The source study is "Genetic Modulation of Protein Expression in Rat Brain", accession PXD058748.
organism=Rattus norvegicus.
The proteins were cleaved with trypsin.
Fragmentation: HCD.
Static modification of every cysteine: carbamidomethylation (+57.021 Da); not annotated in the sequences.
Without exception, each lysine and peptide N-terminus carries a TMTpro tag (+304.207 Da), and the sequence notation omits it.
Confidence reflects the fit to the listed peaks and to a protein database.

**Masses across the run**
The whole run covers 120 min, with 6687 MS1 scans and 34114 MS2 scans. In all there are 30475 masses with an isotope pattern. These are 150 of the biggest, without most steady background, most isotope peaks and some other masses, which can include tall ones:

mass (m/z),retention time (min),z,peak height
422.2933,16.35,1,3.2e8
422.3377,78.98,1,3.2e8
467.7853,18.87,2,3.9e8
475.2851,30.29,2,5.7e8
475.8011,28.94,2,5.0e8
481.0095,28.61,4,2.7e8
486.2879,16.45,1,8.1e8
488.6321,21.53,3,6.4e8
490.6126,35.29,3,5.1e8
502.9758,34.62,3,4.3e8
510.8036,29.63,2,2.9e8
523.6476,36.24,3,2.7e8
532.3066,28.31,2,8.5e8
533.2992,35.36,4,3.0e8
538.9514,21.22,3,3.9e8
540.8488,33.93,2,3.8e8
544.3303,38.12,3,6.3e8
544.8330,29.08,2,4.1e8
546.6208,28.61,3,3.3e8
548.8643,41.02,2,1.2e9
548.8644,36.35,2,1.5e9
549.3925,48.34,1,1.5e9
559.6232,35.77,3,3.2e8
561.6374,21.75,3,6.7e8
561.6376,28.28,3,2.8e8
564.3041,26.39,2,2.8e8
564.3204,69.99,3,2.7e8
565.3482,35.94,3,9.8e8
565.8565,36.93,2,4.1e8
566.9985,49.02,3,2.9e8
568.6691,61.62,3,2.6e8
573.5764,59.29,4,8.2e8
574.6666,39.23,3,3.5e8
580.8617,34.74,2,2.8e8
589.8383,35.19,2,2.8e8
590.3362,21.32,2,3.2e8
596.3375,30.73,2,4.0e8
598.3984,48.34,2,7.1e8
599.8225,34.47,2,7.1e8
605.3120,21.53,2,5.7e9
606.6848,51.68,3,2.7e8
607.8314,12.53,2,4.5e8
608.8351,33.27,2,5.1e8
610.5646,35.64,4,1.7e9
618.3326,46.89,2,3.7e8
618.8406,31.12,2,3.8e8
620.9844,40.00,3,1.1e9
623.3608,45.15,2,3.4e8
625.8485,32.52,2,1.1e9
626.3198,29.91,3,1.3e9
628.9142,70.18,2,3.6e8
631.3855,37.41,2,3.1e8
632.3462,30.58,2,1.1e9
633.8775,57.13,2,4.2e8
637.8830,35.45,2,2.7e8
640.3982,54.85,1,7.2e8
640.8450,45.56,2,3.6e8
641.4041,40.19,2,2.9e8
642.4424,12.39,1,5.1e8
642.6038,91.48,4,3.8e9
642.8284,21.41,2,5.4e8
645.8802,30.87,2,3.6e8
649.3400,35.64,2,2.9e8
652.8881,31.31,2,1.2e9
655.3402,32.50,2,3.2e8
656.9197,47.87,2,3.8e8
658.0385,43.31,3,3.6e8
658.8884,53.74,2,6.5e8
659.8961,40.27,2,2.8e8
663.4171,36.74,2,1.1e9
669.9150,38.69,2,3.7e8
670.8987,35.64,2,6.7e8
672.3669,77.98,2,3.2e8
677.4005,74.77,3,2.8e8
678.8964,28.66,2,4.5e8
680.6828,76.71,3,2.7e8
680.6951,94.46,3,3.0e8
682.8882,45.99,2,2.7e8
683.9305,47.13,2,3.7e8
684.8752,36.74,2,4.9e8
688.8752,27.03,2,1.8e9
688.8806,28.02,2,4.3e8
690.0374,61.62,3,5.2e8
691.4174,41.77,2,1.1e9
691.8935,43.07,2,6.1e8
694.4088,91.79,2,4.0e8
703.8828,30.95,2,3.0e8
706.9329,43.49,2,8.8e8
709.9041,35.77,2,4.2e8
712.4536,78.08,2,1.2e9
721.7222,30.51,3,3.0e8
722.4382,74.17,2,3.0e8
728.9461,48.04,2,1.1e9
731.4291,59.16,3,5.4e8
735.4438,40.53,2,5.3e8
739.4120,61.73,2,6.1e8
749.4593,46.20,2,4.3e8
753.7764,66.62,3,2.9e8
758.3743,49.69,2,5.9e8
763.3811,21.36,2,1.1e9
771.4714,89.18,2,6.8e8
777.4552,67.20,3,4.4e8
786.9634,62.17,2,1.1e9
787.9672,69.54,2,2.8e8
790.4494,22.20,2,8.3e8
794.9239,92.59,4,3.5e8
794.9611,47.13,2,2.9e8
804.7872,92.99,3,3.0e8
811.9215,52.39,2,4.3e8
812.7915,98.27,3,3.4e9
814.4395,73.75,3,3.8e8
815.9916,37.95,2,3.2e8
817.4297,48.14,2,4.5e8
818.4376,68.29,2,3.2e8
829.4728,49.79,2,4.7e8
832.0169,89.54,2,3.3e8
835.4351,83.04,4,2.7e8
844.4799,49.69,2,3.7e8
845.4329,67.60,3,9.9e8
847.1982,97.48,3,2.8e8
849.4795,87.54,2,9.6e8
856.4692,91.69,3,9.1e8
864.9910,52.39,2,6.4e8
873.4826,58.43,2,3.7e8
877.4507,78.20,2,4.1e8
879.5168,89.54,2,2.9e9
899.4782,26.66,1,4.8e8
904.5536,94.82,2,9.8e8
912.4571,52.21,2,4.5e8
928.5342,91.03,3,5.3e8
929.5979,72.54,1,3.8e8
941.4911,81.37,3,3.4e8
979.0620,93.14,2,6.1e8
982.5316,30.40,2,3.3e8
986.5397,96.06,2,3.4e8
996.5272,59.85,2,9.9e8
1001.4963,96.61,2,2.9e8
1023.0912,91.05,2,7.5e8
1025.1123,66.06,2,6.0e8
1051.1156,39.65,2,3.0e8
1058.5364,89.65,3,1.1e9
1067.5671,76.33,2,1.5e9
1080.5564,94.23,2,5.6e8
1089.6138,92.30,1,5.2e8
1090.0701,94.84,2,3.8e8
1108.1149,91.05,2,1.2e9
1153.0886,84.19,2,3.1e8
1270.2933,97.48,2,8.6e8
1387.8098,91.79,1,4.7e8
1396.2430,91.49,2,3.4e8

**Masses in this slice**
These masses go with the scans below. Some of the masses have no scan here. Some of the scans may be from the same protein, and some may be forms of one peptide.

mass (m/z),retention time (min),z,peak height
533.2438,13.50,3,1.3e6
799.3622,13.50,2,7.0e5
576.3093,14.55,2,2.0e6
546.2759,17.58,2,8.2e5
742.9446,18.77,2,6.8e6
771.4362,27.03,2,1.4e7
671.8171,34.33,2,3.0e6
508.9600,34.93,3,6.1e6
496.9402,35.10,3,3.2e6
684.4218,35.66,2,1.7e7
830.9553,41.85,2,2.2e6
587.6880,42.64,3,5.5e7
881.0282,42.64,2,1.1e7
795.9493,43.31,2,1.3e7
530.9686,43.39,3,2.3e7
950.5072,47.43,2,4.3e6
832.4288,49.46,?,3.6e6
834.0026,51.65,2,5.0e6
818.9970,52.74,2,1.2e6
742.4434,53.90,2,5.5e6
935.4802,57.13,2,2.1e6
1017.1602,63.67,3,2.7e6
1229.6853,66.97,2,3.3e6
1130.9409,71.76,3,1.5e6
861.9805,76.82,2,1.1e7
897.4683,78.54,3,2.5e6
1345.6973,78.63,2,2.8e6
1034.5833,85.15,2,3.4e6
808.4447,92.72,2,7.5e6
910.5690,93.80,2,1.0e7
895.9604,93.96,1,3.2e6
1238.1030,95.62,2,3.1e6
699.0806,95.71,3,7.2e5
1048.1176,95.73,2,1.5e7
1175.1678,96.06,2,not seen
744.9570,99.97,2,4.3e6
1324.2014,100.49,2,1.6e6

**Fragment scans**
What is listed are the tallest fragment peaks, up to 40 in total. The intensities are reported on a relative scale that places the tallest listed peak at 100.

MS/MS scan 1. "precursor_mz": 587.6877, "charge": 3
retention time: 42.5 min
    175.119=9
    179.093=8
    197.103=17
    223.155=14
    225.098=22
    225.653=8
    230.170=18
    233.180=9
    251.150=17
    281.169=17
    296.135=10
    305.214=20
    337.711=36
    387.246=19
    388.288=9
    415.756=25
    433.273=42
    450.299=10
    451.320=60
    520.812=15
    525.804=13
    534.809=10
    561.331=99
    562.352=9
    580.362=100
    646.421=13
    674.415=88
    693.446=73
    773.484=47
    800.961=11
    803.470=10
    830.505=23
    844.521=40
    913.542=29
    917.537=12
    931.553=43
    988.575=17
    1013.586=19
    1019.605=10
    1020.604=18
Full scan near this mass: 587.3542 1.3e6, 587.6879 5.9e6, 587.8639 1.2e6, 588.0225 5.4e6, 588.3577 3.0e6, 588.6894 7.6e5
Possible peptides:
* QQLVASHLEK (confidence 99%)
Protein: Dynactin subunit 2 (Dctn2, Q6AYH5)
What each peak is:
580.362  y2
561.331  b2
674.415  b3
693.446  y3
451.320  y1
773.484  b4
931.553  b6
433.273  b1
844.521  b5
913.542  b6-18
415.756  y4^2
830.505  y4
225.098  internal-SH
305.214  tag ion
988.575  y6
197.103  internal-SH-28
251.150  internal-HL
223.155  internal-HL-28
646.421  a3
525.804  b7-18^2
917.537  y5
296.135  internal-ASH
534.809  b7^2
562.352  y2-18

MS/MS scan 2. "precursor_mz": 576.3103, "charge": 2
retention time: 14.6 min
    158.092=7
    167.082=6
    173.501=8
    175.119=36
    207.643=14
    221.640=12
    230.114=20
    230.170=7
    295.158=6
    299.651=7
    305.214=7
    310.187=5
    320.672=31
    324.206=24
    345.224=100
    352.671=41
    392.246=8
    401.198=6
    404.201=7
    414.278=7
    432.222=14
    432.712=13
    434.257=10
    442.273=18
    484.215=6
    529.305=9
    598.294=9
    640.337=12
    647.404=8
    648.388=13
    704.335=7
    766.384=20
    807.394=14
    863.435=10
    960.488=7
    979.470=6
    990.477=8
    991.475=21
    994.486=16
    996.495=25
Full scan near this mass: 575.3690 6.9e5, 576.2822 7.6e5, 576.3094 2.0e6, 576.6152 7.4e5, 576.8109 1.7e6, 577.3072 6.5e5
Possible peptides:
* SHYDGIR (confidence 95%)
Protein: Striatin 4 (Strn4, A0A8I6AK86)
What each peak is:
345.224  y3
175.119  y1
807.394  b4
432.712  b5^2
529.305  b2
392.246  b1
404.201  b4^2
158.092  y1-17
305.214  tag ion

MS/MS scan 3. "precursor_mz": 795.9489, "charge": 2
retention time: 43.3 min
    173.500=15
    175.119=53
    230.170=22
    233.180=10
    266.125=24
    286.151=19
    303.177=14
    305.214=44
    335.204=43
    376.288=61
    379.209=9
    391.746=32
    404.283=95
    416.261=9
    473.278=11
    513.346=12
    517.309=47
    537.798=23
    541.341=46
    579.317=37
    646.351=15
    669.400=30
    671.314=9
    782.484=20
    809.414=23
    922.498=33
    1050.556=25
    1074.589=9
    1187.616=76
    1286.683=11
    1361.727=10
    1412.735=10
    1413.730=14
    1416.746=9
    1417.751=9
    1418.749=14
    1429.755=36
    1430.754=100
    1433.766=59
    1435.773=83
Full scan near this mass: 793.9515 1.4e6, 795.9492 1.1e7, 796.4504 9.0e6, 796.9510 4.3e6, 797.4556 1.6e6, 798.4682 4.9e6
Possible peptides:
* VHQLYETIQR (confidence 99%)
Protein: Dynactin subunit 2 (Dctn2, Q6AYH5)
What each peak is:
404.283  b1
1187.616  y9
376.288  a1
175.119  y1
517.309  y4
541.341  b2
305.214  tag ion
579.317  b7-18^2
922.498  y7
669.400  b3
1050.556  y8
266.125  internal-HQ
809.414  y6
537.798  b6^2
782.484  b4
286.151  y2-17
646.351  y5
303.177  y2
513.346  a2
473.278  b5^2
379.209  internal-HQL
1074.589  b6
416.261  y3

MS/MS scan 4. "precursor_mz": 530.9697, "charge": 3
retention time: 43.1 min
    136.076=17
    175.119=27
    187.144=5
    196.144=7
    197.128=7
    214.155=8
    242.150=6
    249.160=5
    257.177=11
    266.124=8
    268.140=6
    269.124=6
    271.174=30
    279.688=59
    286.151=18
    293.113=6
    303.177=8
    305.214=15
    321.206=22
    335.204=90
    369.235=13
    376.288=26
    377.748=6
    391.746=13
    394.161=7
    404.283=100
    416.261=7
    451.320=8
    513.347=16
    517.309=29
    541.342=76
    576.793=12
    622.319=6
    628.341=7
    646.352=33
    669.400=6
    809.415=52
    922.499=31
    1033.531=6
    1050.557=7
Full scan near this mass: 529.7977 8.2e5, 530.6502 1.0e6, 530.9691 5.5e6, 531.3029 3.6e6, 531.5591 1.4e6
The same neutral mass as scan 3, in a different charge state and at about the same time. The peaks in common include scan 3's y1, y2, y3, y4, y5, y6, y7 and y8.
Possible peptides:
* VHQLYETIQR (confidence 99%)
Protein: Dynactin subunit 2 (Dctn2, Q6AYH5)
What each peak is:
404.283  b1
335.204  b3^2
541.342  b2
809.415  y6
646.352  y5
922.499  y7
271.174  b2^2
517.309  y4
175.119  y1
376.288  a1
286.151  y2-17
136.076  Y immonium
513.347  a2
305.214  tag ion
391.746  b4^2
266.124  internal-HQ
214.155  internal-QL-28
303.177  y2
416.261  y3
394.161  internal-YET
628.341  y5-18
1050.557  y8
1033.531  y8-17
242.150  internal-QL
293.113  internal-YE
669.400  b3

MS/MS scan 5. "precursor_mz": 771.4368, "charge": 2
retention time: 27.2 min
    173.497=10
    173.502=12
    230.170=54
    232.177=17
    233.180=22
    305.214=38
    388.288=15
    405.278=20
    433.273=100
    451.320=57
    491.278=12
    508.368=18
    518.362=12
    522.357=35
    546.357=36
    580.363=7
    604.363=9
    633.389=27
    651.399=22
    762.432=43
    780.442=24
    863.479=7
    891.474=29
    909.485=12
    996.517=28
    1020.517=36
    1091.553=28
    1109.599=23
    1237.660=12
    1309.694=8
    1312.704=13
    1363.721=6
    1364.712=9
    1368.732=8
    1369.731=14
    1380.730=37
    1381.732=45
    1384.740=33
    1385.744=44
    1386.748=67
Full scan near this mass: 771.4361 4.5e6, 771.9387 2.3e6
Possible peptides:
* GELTQEEK (confidence 90%)
Protein: Ankyrin repeat and MYND domain-containing protein 2 (Ankmy2, A0A0G2K8N6)
What each peak is:
451.320  y1
762.432  parent-18^2
305.214  tag ion
1091.553  b7
491.278  b2
604.363  b3
580.363  y2

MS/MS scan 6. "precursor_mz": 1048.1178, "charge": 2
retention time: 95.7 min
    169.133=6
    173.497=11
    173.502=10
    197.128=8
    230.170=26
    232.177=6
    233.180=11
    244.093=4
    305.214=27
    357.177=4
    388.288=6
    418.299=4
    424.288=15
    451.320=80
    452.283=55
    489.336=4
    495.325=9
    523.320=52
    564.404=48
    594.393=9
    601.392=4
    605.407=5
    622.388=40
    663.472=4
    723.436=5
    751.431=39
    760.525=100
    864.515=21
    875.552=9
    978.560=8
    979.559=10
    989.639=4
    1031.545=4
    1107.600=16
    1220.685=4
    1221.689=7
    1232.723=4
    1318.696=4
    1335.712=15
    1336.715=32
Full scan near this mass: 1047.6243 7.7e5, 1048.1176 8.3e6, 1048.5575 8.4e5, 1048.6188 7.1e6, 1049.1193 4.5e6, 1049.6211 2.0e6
Possible peptides:
* FAVELNELDPVLK (confidence 99%)
Protein: Oxysterol-binding protein (Osbpl6, A6HMH4)
What each peak is:
760.525  y4
451.320  y1
452.283  b1
523.320  b2
564.404  y2
622.388  b3
751.431  b4
305.214  tag ion
864.515  b5
1107.600  b7
1335.712  b9
424.288  a1
979.559  b6 M+1
495.325  a2
594.393  a3
875.552  y5
978.560  b6
197.128  internal-PV
169.133  internal-PV-28
723.436  a4
357.177  internal-ELN
663.472  y3
244.093  internal-NE
1220.685  b8
1318.696  b9-17

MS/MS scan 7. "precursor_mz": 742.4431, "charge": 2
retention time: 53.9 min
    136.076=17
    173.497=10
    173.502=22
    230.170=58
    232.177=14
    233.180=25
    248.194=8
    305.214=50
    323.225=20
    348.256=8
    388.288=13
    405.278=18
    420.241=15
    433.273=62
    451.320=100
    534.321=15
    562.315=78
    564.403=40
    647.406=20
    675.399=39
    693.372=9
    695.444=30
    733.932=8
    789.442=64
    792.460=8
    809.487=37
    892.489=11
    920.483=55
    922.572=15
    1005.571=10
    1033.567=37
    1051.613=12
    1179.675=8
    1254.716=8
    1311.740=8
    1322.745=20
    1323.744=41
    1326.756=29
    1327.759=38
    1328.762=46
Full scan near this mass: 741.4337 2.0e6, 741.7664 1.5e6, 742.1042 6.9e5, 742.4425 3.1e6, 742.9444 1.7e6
Possible peptides:
* QEINMLK (confidence 99%)
Protein: Misshapen-like kinase 1 (Mink1, F1LP90)
What each peak is:
451.320  y1
562.315  b2
789.442  b4
433.273  b1
920.483  b5
305.214  tag ion
564.403  y2
675.399  b3
1033.567  b6
809.487  y4
695.444  y3
647.406  a3
405.278  a1
922.572  y5
534.321  a2
1051.613  y6
892.489  a5
1005.571  a6
733.932  parent-17^2
792.460  y4-17

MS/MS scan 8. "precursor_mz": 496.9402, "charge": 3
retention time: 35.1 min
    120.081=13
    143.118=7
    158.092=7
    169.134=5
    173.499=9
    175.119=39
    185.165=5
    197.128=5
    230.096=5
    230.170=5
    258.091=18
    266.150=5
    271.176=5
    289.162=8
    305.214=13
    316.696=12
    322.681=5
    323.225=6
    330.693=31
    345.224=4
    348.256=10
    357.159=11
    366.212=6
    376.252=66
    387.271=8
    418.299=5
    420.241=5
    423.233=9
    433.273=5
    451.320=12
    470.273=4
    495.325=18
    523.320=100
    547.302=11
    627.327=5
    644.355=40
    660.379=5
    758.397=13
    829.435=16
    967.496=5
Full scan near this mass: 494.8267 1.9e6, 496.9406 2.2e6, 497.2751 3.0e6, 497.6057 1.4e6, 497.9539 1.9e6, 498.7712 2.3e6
Possible peptides:
* AFHANPCVLR (confidence 99%)
Protein: LIM domain 7 (Lmo7, A0ABK0LP56)
What each peak is:
523.320  b2
376.252  b1
644.355  y5
175.119  y1
330.693  b3^2
258.091  internal-PC
495.325  a2
829.435  y7
305.214  tag ion
758.397  y6
120.081  F immonium
357.159  internal-PCV
547.302  y4
348.256  a1
423.233  b5^2
387.271  y3
158.092  y1-17
366.212  b4^2
322.681  y5^2
660.379  b3
271.176  y2-17
230.096  internal-PC-28
627.327  y5-17

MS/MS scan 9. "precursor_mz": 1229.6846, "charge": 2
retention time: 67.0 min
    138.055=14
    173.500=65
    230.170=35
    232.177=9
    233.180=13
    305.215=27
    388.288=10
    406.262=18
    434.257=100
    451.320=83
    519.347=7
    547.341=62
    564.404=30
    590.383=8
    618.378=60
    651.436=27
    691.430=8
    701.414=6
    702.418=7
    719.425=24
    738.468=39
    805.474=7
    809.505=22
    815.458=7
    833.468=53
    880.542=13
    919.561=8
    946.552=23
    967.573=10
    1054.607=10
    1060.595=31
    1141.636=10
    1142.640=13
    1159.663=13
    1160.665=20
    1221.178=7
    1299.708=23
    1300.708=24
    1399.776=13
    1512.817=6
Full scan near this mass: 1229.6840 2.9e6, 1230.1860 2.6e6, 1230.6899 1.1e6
Possible peptides:
* ELATNLNVGTSSSAASSLK (confidence 99%)
Protein: AT-rich interaction domain 1B (Arid1b, A0ABK0M6J6)
What each peak is:
434.257  b1
451.320  y1
547.341  b2
618.378  b3
833.468  b5
738.468  y4
1060.595  b7
564.404  y2
305.215  tag ion
651.436  y3
719.425  b4
1300.708  b10-17
1299.708  y11
946.552  b6
809.505  y5
406.262  a1
1142.640  b8-17
880.542  y6
1159.663  b8
1141.636  y9
967.573  y7
1054.607  y8
590.383  a3
691.430  a4
815.458  b5-18
805.474  a5
1221.178  parent-17^2
519.347  a2
701.414  b4-18
1512.817  y13

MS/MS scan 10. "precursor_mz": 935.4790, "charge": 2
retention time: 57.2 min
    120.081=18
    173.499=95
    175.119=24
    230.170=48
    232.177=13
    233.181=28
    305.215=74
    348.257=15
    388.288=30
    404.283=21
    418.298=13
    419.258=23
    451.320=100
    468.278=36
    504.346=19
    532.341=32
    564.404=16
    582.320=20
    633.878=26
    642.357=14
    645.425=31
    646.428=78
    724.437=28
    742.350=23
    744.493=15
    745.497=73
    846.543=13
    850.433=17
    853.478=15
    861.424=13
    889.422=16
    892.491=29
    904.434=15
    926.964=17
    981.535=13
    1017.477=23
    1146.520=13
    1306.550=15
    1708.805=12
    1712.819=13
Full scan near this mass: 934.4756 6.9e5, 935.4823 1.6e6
Possible peptides:
* YNCFQECLK (confidence 99%)
Protein: Isoleucine--tRNA ligase, cytoplasmic (Iars1, F1LS86)
What each peak is:
451.320  y1
305.215  tag ion
468.278  b1
724.437  y3
742.350  b3
1017.477  b5
582.320  b2
120.081  F immonium
926.964  parent-17^2
564.404  y2
889.422  b4
853.478  y4
1306.550  b7
861.424  a4
981.535  y5
1146.520  b6

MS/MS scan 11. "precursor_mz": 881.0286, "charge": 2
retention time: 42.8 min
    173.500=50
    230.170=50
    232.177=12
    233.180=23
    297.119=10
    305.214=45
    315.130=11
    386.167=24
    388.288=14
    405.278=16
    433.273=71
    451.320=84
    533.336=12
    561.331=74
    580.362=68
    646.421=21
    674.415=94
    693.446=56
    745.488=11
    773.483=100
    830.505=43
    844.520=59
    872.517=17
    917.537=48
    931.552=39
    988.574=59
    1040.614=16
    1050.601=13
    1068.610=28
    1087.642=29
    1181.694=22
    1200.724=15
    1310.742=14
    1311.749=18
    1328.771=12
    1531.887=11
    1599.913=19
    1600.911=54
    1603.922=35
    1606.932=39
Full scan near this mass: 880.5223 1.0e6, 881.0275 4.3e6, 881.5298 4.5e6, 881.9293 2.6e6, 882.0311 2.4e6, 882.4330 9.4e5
Same neutral mass as scan 1, at another charge and at about the same time. The peaks in common include scan 1's b5, b6, y1, y2, y3, y4, y5 and y6.
Possible peptides:
* QQLVASHLEK (confidence 99%)
Protein: Dynactin subunit 2 (Dctn2, Q6AYH5)
What each peak is:
773.483  b4
674.415  b3
451.320  y1
561.331  b2
433.273  b1
580.362  y2
844.520  b5
988.574  y6
693.446  y3
917.537  y5
305.214  tag ion
830.505  y4
931.552  b6
1087.642  y7
1068.610  b7
1181.694  b8
646.421  a3
1311.749  y9-17
872.517  parent-17^2
405.278  a1
1040.614  a7
1200.724  y8
1310.742  b9
1050.601  b7-18
533.336  a2
745.488  a4

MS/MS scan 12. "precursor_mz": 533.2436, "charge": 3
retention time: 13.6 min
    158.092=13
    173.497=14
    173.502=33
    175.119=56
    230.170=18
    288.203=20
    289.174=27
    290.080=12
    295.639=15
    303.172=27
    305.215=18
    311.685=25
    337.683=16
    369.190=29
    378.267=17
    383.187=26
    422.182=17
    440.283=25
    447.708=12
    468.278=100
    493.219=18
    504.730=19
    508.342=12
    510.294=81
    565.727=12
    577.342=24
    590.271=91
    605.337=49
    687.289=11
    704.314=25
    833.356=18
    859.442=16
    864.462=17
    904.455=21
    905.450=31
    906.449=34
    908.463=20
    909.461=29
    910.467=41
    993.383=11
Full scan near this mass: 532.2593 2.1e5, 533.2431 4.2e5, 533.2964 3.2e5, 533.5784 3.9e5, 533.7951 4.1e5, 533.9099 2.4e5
Possible peptides:
* YHCENPASCR (confidence 99%)
Protein: IQ motif and SEC7 domain-containing protein 3 (Iqsec3, Q76M68)
What each peak is:
468.278  b1
590.271  y5
175.119  y1
605.337  b2
303.172  b2^2
383.187  b3^2
440.283  a1
704.314  y6
577.342  a2
504.730  b5^2
493.219  y4
305.215  tag ion
833.356  y7
422.182  y3
295.639  y5^2
158.092  y1-17
290.080  internal-CE
565.727  y9^2
447.708  b4^2
687.289  y6-17
993.383  y8

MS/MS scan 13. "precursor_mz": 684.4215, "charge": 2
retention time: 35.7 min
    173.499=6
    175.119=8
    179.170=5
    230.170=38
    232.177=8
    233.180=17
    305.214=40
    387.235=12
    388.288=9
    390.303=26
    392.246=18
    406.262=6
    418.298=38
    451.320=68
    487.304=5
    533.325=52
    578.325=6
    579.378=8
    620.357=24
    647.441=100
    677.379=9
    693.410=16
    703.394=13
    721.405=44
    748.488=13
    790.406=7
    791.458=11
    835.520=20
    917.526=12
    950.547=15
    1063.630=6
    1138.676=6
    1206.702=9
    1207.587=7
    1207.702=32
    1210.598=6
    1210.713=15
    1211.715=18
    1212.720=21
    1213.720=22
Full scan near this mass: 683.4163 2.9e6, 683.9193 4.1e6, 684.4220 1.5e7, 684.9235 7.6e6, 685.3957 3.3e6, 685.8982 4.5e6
Possible peptides:
* IDSTPVK (confidence 99%)
Protein: Ras-related protein Rab-1B (Rab1b, P10536)
What each peak is:
647.441  y3
451.320  y1
533.325  b2
721.405  b4
305.214  tag ion
418.298  b1
390.303  a1
620.357  b3
835.520  y5
693.410  a4
950.547  y6
703.394  b4-18
748.488  y4
917.526  b6

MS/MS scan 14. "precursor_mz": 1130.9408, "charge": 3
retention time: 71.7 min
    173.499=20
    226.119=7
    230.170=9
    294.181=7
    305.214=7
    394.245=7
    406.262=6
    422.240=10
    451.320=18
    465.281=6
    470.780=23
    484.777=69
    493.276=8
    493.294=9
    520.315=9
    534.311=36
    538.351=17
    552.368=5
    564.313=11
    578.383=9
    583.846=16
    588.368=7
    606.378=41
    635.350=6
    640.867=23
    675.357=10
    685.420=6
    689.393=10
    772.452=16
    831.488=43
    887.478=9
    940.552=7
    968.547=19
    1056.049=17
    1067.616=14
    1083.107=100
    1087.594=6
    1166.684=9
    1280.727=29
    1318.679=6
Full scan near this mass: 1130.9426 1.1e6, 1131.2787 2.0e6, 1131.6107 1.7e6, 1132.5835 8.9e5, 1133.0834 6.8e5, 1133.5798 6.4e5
Possible peptides:
* TSLPQHVVNPPVGAAAAGTSGSSLDSFSK (confidence 99%)
Protein: Proline-rich transmembrane protein 3 (Prrt3, D3ZWQ0)
What each peak is:
484.777  b6^2
831.488  b5
606.378  b3
534.311  b7^2
1280.727  b9
640.867  b9^2
968.547  b6
451.320  y1
538.351  y2
1056.049  y20^2
583.846  b8^2
772.452  y4
1067.616  b7
675.357  internal-PQHVVN
689.393  b10^2
422.240  internal-PPVGA
1166.684  b8
578.383  a3
493.294  b2
887.478  y5
493.276  internal-PPVGAA
305.214  tag ion
294.181  internal-PPV
940.552  a6
588.368  b3-18
226.119  internal-PQ
685.420  y3
1318.679  y10
406.262  b1
1087.594  y7

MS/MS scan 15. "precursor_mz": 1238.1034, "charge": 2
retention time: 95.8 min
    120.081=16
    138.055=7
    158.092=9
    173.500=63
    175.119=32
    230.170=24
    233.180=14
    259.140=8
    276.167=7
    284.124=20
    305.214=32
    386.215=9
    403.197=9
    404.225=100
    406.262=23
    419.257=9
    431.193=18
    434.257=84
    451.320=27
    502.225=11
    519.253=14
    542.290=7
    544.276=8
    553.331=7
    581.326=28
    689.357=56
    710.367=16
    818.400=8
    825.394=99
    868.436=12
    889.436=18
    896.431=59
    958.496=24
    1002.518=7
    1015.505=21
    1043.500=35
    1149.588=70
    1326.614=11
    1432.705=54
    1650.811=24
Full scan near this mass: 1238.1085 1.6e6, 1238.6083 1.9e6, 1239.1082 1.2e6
Possible peptides:
* EFEDAFPADFIAEGIDQTR (confidence 99%)
Protein: Isoleucine--tRNA ligase, cytoplasmic (Iars1, F1LS86)
What each peak is:
404.225  y3
825.394  b4
434.257  b1
1149.588  y10
896.431  b5
689.357  y6
1432.705  y13
1043.500  b6
175.119  y1
305.214  tag ion
581.326  b2
1650.811  y15
406.262  a1
1015.505  a6
284.124  internal-PAD
889.436  y8
431.193  internal-DAFP
120.081  F immonium
710.367  b3
519.253  y4
868.436  a5
502.225  y4-17
1326.614  b9
158.092  y1-17
386.215  y3-18
544.276  internal-PADFI
259.140  y2-17
818.400  y7
276.167  y2
553.331  a2
1002.518  y9

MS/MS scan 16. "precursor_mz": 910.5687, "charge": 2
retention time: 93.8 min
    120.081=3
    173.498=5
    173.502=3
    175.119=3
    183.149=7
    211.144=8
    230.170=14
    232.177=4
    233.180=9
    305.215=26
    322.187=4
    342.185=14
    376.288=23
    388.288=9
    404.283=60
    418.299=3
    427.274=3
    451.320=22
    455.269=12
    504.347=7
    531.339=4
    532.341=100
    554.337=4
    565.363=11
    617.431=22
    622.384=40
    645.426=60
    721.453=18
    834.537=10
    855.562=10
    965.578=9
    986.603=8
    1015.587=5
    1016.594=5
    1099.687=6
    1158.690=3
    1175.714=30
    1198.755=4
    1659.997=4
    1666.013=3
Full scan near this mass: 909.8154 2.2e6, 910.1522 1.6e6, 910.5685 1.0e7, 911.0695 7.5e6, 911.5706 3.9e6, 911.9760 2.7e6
Possible peptides:
* VQIPIMLVGNK (confidence 99%)
Protein: GTP-binding protein Rheb (Rheb, Q62639)
What each peak is:
532.341  b2
404.283  b1
645.426  b3
622.384  y3
1175.714  y8
305.215  tag ion
376.288  a1
617.431  a3
451.320  y1
721.453  y4
342.185  internal-PIM
455.269  internal-IPIM
565.363  y2
855.562  b5
834.537  y5
965.578  y6
986.603  b6
211.144  internal-IP
504.347  a2
183.149  internal-IP-28
1099.687  b7
1198.755  b8
554.337  internal-PIMLV
1158.690  y8-17

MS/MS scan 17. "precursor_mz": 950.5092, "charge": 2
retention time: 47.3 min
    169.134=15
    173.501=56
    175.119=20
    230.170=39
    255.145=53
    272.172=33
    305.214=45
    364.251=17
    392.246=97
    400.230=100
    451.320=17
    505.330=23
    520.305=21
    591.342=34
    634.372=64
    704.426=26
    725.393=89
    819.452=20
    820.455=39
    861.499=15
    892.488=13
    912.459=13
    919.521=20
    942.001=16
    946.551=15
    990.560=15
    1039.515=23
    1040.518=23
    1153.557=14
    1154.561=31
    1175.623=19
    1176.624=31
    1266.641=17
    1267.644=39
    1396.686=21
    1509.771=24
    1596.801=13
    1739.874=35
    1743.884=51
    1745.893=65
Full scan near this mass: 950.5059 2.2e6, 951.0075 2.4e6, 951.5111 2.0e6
Possible peptides:
* SLELNGAGEPVEGAPR (confidence 99%)
Protein: Striatin 4 (Strn4, A0A8I6AK86)
What each peak is:
400.230  y4
392.246  b1
725.393  y7
634.372  b3
255.145  y2-17
305.214  tag ion
272.172  y2
1040.518  y11 M+1
1039.515  y11
505.330  b2
175.119  y1
1175.623  b9
1266.641  y13
364.251  a1
942.001  parent-17^2
861.499  b5
1153.557  y12

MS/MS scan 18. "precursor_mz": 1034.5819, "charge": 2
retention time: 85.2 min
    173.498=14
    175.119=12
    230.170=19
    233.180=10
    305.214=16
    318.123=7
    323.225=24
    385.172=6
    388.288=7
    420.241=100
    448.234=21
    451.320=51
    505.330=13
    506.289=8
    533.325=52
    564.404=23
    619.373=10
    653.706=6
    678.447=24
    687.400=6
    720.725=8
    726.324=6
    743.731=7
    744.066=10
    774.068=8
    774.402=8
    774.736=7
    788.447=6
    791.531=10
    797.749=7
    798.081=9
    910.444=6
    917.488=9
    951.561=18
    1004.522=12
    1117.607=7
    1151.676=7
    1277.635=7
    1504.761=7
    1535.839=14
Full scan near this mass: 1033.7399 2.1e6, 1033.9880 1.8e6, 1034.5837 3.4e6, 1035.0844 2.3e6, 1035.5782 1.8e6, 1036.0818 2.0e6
Possible peptides:
* DLPGTESICLNIK (confidence 99%)
Protein: PNMA family member 8B (Pnma8b, D3ZQN3)
What each peak is:
420.241  b1
533.325  b2
451.320  y1
678.447  y3
564.404  y2
951.561  y5
305.214  tag ion
1535.839  y11
505.330  a2
1004.522  b7
791.531  y4
917.488  b6
1151.676  y7
1117.607  b8
1277.635  b9
1504.761  b11
687.400  b4
788.447  b5
385.172  internal-PGTE

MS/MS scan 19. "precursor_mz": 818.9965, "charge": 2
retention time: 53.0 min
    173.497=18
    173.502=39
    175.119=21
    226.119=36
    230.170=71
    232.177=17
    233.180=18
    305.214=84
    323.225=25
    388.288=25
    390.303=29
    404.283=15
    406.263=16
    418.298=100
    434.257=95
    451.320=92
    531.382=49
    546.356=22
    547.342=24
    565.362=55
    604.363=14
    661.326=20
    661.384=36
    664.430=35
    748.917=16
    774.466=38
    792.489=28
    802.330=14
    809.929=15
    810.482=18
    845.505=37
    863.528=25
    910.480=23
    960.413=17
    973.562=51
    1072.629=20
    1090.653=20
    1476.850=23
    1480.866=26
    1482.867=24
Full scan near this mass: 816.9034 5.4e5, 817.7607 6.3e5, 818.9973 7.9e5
Possible peptides:
* EIGGLAQVNK (confidence 99%)
Protein: AT-rich interaction domain 1B (Arid1b, A0ABK0M6J6)
What each peak is:
434.257  b1
451.320  y1
305.214  tag ion
565.362  y2
973.562  b7
774.466  b5
845.505  b6
661.384  b4
664.430  y3
792.489  y4
863.528  y5
547.342  b2
1090.653  y8
1072.629  b8
810.482  parent-17^2
406.263  a1
604.363  b3

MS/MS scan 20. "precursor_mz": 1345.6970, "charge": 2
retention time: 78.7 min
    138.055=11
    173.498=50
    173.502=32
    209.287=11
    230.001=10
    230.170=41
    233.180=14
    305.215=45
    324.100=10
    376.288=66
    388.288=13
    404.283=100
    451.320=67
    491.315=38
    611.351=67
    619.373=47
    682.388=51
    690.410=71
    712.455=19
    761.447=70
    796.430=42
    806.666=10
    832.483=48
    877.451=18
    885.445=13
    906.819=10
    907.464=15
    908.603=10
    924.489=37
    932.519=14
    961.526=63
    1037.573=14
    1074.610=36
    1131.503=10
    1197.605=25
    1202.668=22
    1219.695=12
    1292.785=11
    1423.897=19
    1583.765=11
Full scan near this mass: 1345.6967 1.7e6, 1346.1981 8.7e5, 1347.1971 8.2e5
Possible peptides:
* VSQAAAELQQYCIQNACK (confidence 99%)
Protein: Guanine nucleotide-binding protein subunit gamma (Gng10, Q3KRE3)
What each peak is:
404.283  b1
690.410  b4
761.447  b5
611.351  y2
451.320  y1
376.288  a1
961.526  b7
682.388  y3
832.483  b6
619.373  b3
305.215  tag ion
796.430  y4
491.315  b2
924.489  y5
1074.610  b8
1197.605  y7
1202.668  b9
907.464  y5-17
1037.573  y6
324.100  internal-YC

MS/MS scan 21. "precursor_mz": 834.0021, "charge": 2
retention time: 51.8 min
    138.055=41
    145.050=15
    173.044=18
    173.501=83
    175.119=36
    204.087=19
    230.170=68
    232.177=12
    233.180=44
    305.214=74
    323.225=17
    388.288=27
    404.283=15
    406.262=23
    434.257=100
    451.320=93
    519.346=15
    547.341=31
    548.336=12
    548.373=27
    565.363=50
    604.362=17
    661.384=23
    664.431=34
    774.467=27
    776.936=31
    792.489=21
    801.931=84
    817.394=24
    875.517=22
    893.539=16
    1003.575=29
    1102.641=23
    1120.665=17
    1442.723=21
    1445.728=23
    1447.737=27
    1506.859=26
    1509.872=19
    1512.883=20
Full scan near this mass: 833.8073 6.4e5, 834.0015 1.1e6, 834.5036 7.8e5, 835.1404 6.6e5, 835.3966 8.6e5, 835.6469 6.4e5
Possible peptides:
* EIGGLTQVNK (confidence 99%)
Protein: a variant or close relative of AT-rich interaction domain 1B (Arid1b, A0ABK0M6J6)
What each peak is:
434.257  b1
451.320  y1
305.214  tag ion
565.363  y2
664.431  y3
547.341  b2
1003.575  b7
774.467  b5
661.384  b4
406.262  a1
1102.641  b8
875.517  b6
792.489  y4
604.362  b3
1120.665  y8
893.539  y5
519.346  a2
548.336  y2-17

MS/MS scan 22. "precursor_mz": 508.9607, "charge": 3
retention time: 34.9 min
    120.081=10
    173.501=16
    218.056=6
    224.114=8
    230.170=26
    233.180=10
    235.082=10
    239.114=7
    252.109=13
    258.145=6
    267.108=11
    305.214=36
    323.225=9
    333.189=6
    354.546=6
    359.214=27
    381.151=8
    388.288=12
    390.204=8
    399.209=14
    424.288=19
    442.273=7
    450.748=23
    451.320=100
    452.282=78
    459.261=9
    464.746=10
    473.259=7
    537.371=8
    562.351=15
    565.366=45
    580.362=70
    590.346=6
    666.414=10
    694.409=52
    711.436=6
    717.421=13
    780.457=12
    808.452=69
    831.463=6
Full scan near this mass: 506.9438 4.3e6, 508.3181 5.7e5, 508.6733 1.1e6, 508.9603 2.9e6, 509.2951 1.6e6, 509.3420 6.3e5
Possible peptides:
* FLENHEK (confidence 99%)
Protein: Pre-mRNA processing factor 40 homolog A (Prpf40a, A0A8I5ZVY5)
What each peak is:
451.320  y1
452.282  b1
580.362  y2
808.452  b4
694.409  b3
565.366  b2
305.214  tag ion
359.214  y3^2
424.288  a1
562.351  y2-18
252.109  internal-NH
717.421  y3
780.457  a4
267.108  internal-HE
464.746  b5-17^2
120.081  F immonium
666.414  a3
224.114  internal-NH-28
537.371  a2
381.151  internal-ENH
473.259  b5^2
239.114  internal-HE-28
831.463  y4

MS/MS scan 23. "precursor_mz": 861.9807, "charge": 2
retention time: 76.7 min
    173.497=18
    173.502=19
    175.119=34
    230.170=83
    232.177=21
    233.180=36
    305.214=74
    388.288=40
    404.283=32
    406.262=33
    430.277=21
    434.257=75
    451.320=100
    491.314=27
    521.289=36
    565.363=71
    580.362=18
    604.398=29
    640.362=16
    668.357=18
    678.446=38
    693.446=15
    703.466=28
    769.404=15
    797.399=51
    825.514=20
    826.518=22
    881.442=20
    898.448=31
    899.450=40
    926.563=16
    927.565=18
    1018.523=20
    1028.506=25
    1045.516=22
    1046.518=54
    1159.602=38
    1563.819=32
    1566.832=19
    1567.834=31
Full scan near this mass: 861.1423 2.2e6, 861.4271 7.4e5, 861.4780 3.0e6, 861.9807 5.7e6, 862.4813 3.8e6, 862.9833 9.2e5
Possible peptides:
* ESFETFINK (confidence 99%)
Protein: Cullin-4A (Cul4a, B2RYJ3)
What each peak is:
451.320  y1
434.257  b1
305.214  tag ion
565.363  y2
797.399  b4
678.446  y3
521.289  b2
406.262  a1
898.448  b5
1045.516  b6
825.514  y4
668.357  b3
927.565  y5 M+1
926.563  y5
640.362  a3
769.404  a4

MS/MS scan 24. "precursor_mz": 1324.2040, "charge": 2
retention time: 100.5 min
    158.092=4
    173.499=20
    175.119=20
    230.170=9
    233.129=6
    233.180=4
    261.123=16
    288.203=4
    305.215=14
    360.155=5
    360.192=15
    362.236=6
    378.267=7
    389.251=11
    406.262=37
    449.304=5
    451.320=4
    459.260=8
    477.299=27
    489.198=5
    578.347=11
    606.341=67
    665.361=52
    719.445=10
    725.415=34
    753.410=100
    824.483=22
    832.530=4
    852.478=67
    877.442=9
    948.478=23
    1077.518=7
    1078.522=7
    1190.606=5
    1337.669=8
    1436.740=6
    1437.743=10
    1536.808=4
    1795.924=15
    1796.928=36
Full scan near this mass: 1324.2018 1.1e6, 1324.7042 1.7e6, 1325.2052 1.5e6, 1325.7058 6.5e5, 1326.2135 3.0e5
Possible peptides:
* TAEFVPYVVFIEAPDFETLR (confidence 99%)
Protein: MAGUK p55 subfamily member 2 (Mpp2, D3ZAA9)
What each peak is:
753.410  b4
852.478  b5
606.341  b3
665.361  y5
406.262  b1
725.415  a4
477.299  b2
948.478  y8
824.483  a5
175.119  y1
261.123  internal-PY
360.192  internal-VPY
1795.924  y15
305.215  tag ion
578.347  a3
389.251  y3
877.442  y7
1337.669  y11
459.260  internal-VPYV
1078.522  y9 M+1
1077.518  y9
378.267  a1
233.129  internal-PY-28
1436.740  y12
1190.606  y10
360.155  internal-PDF
489.198  internal-PDFE
449.304  a2
288.203  y2
158.092  y1-17

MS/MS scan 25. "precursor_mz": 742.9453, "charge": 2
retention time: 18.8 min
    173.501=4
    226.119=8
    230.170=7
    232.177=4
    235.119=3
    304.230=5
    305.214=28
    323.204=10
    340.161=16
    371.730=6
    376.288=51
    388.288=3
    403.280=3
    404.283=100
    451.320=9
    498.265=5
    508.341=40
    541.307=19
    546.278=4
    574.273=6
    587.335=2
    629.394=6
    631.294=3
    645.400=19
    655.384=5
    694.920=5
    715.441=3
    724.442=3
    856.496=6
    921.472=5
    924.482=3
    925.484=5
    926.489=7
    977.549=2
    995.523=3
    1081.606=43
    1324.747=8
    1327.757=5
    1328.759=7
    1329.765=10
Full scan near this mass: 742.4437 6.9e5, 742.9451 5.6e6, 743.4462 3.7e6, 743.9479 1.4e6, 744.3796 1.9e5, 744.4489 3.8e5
Possible peptides:
* VPQNPHGK (confidence 99%)
Protein: Nucleolin (Ncl, P13383)
What each peak is:
404.283  b1
376.288  a1
1081.606  y7
508.341  y2
305.214  tag ion
645.400  y3
541.307  y7^2
340.161  internal-PQN
451.320  y1
226.119  internal-PQ
856.496  y5
371.730  y4^2
629.394  b3
574.273  internal-PQNPH
724.442  y4-18
235.119  internal-PH
631.294  internal-PQNPHG
977.549  b6

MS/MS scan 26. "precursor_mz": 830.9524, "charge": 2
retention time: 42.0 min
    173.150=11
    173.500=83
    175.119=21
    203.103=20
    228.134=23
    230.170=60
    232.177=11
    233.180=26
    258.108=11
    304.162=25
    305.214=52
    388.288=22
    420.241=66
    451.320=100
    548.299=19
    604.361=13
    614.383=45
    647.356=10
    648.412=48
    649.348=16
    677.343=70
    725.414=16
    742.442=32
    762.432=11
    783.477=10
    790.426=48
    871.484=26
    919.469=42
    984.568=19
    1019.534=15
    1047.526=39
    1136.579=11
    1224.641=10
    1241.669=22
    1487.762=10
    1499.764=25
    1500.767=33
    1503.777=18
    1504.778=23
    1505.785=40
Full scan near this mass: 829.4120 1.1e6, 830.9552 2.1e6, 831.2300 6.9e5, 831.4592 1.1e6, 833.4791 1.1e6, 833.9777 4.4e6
Possible peptides:
* DQELEQYK (confidence 99%)
Protein: Cytoplasmic dynein 2 light intermediate chain 1 (Dync2li1, Q6AY43)
What each peak is:
451.320  y1
677.343  b3
420.241  b1
305.214  tag ion
790.426  b4
614.383  y2
919.469  b5
1047.526  b6
742.442  y3
871.484  y4
1241.669  y7
548.299  b2
984.568  y5
649.348  a3
725.414  y3-17
1019.534  a6
258.108  internal-QE
762.432  a4
1224.641  y7-17

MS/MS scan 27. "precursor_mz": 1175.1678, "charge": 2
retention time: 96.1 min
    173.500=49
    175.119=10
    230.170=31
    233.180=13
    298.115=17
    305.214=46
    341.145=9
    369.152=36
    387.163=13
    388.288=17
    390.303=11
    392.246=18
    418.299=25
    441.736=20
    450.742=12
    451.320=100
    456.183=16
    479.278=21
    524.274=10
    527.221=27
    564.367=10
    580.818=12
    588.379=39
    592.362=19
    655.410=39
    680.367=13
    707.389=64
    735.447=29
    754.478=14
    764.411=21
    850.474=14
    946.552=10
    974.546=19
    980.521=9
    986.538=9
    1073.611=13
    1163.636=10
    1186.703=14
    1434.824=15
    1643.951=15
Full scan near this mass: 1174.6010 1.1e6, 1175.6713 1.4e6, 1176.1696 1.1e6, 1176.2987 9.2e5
Possible peptides:
* SSLDGPIVLAIEDFHK (confidence 99%)
Protein: Cytoplasmic FMR1-interacting protein (Cyfip2, A0A0G2JT63)
What each peak is:
451.320  y1
707.389  b4
305.214  tag ion
588.379  y2
735.447  y3
479.278  b2
764.411  b5
974.546  b7
592.362  b3
392.246  b1
850.474  y4
1186.703  b9
1073.611  b8
946.552  a7
564.367  a3
1163.636  y7

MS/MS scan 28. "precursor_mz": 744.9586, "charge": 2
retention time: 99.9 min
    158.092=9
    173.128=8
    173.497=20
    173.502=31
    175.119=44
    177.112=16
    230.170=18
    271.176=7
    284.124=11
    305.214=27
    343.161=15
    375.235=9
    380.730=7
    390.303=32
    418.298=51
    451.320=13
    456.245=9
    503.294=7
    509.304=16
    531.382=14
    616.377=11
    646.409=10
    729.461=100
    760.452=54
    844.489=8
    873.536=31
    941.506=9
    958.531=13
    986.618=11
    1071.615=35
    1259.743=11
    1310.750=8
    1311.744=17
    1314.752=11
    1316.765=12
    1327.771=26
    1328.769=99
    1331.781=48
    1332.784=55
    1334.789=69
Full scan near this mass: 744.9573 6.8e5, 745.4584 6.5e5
Possible peptides:
* IINDLLQSLR (confidence 99%)
Protein: Far upstream element-binding protein 2 (Khsrp, Q99PF5)
What each peak is:
729.461  y6
760.452  b4
418.298  b1
175.119  y1
1071.615  y9
390.303  a1
873.536  b5
305.214  tag ion
343.161  internal-IND
531.382  b2
958.531  y8
616.377  y5
986.618  b6
456.245  internal-INDL
375.235  y3
941.506  y8-17
158.092  y1-17
844.489  y7
503.294  y4
271.176  y2-17

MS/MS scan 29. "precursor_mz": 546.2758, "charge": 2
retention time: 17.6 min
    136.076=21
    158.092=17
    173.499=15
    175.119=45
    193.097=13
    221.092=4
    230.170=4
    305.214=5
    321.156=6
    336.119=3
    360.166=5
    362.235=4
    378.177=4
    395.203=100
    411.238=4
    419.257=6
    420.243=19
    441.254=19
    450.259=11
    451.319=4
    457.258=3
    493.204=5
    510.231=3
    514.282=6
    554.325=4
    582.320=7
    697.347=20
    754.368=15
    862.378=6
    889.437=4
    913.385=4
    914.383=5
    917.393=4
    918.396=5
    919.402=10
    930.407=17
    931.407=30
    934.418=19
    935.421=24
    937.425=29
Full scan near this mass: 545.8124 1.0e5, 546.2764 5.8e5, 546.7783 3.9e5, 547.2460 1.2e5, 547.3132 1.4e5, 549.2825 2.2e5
Possible peptides:
* GGYDGYR (confidence 99%)
Protein: Caprin-1 (Caprin1, Q5M9G3)
What each peak is:
395.203  y3
175.119  y1
136.076  Y immonium
697.347  b4
158.092  y1-17
754.368  b5
193.097  internal-GY-28
582.320  b3
419.257  b2
321.156  y2-17
493.204  y4-17
305.214  tag ion
221.092  internal-GY
362.235  b1
378.177  y3-17
554.325  a3
336.119  internal-GYD
510.231  y4

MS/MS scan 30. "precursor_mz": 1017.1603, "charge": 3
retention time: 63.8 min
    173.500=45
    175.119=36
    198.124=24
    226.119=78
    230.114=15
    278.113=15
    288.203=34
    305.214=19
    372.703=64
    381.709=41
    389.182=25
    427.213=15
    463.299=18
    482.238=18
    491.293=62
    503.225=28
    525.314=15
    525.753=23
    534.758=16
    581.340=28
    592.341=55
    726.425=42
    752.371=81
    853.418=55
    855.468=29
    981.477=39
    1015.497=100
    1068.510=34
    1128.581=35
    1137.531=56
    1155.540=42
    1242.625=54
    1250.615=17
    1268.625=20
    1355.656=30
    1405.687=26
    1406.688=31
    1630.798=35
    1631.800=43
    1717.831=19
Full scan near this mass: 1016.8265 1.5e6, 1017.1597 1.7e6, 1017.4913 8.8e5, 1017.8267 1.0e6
Possible peptides:
* WTCTQSSISPQYNICEQM[+15.9949]VQIR (confidence 90%)
Protein: Cytoplasmic FMR1-interacting protein (Cyfip2, A0A0G2JT63)
What each peak is:
1015.497  y8-64
752.371  b3
491.293  b1
1137.531  b7-18
853.418  b4
592.341  b2
1242.625  y10-64
1631.800  y13-64 M+1
726.425  y6-64
1155.540  b7
981.477  b5
175.119  y1
1128.581  y9-64
1630.798  y13-64
288.203  y2
1068.510  b6
1406.688  y11-64 M+1
1355.656  b9
855.468  y7-64
503.225  internal-PQYN
1405.687  y11-64
389.182  internal-PQY
1268.625  b8
1717.831  y14-64
305.214  tag ion
463.299  a1
1250.615  b8-18

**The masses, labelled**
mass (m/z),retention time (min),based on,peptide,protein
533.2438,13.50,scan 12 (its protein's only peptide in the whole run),YHCENPASCR,Iqsec3 (rests on one peptide)
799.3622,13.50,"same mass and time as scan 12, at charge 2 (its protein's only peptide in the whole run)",YHCENPASCR,Iqsec3 (rests on one peptide)
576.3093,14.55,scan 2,SHYDGIR,Strn4
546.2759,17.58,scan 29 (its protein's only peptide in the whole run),GGYDGYR,Caprin1 (rests on one peptide)
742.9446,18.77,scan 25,VPQNPHGK,Ncl
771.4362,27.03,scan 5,GELTQEEK,Ankmy2
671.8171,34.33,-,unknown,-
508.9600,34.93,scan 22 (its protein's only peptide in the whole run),FLENHEK,Prpf40a (rests on one peptide)
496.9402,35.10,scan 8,AFHANPCVLR,Lmo7
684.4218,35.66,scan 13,IDSTPVK,Rab1b
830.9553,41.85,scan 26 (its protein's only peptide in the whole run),DQELEQYK,Dync2li1 (rests on one peptide)
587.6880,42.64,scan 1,QQLVASHLEK,Dctn2
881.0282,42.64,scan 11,QQLVASHLEK,Dctn2
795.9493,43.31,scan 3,VHQLYETIQR,Dctn2
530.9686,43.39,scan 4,VHQLYETIQR,Dctn2
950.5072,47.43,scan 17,SLELNGAGEPVEGAPR,Strn4
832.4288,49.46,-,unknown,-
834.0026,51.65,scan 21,EIGGLTQVNK,a variant or close relative of Arid1b
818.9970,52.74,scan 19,EIGGLAQVNK,Arid1b
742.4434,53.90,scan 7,QEINMLK,Mink1
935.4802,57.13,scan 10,YNCFQECLK,Iars1
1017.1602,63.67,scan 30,WTCTQSSISPQYNICEQM[+15.9949]VQIR,Cyfip2
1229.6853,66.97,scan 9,ELATNLNVGTSSSAASSLK,Arid1b
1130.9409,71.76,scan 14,TSLPQHVVNPPVGAAAAGTSGSSLDSFSK,Prrt3
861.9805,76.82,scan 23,ESFETFINK,Cul4a
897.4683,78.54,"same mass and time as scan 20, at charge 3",VSQAAAELQQYCIQNACK,Gng10
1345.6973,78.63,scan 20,VSQAAAELQQYCIQNACK,Gng10
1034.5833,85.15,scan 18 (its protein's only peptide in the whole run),DLPGTESICLNIK,Pnma8b (rests on one peptide)
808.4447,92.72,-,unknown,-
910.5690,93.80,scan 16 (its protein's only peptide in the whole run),VQIPIMLVGNK,Rheb (rests on one peptide)
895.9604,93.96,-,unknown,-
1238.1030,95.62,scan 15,EFEDAFPADFIAEGIDQTR,Iars1
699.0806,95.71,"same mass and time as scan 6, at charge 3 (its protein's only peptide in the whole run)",FAVELNELDPVLK,Osbpl6 (rests on one peptide)
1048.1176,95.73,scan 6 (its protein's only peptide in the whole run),FAVELNELDPVLK,Osbpl6 (rests on one peptide)
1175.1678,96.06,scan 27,SSLDGPIVLAIEDFHK,Cyfip2
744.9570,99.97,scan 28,IINDLLQSLR,Khsrp
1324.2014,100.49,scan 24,TAEFVPYVVFIEAPDFETLR,Mpp2

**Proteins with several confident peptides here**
- Scans 1, 3, 4 and 11: 2 peptides of Dynactin subunit 2 (Dctn2, Q6AYH5). These scans cover residues 147-156 and 310-319 of its 402 residues.
- Scans 2 and 17: 2 peptides of Striatin 4 (Strn4, A0A8I6AK86). These scans cover residues 205-220 and 442-448 of its 759 residues.
- Scans 9, 19 and 21: 3 peptides of AT-rich interaction domain 1B (Arid1b, A0ABK0M6J6) or of its close relatives.
- Scans 10 and 15: 2 peptides of Isoleucine--tRNA ligase, cytoplasmic (Iars1, F1LS86). These scans cover residues 25-33 and 547-565 of its 1262 residues.
- Scans 27 and 30: 2 peptides of Cytoplasmic FMR1-interacting protein (Cyfip2, A0A0G2JT63). These scans cover residues 332-353 and 606-621 of its 1278 residues.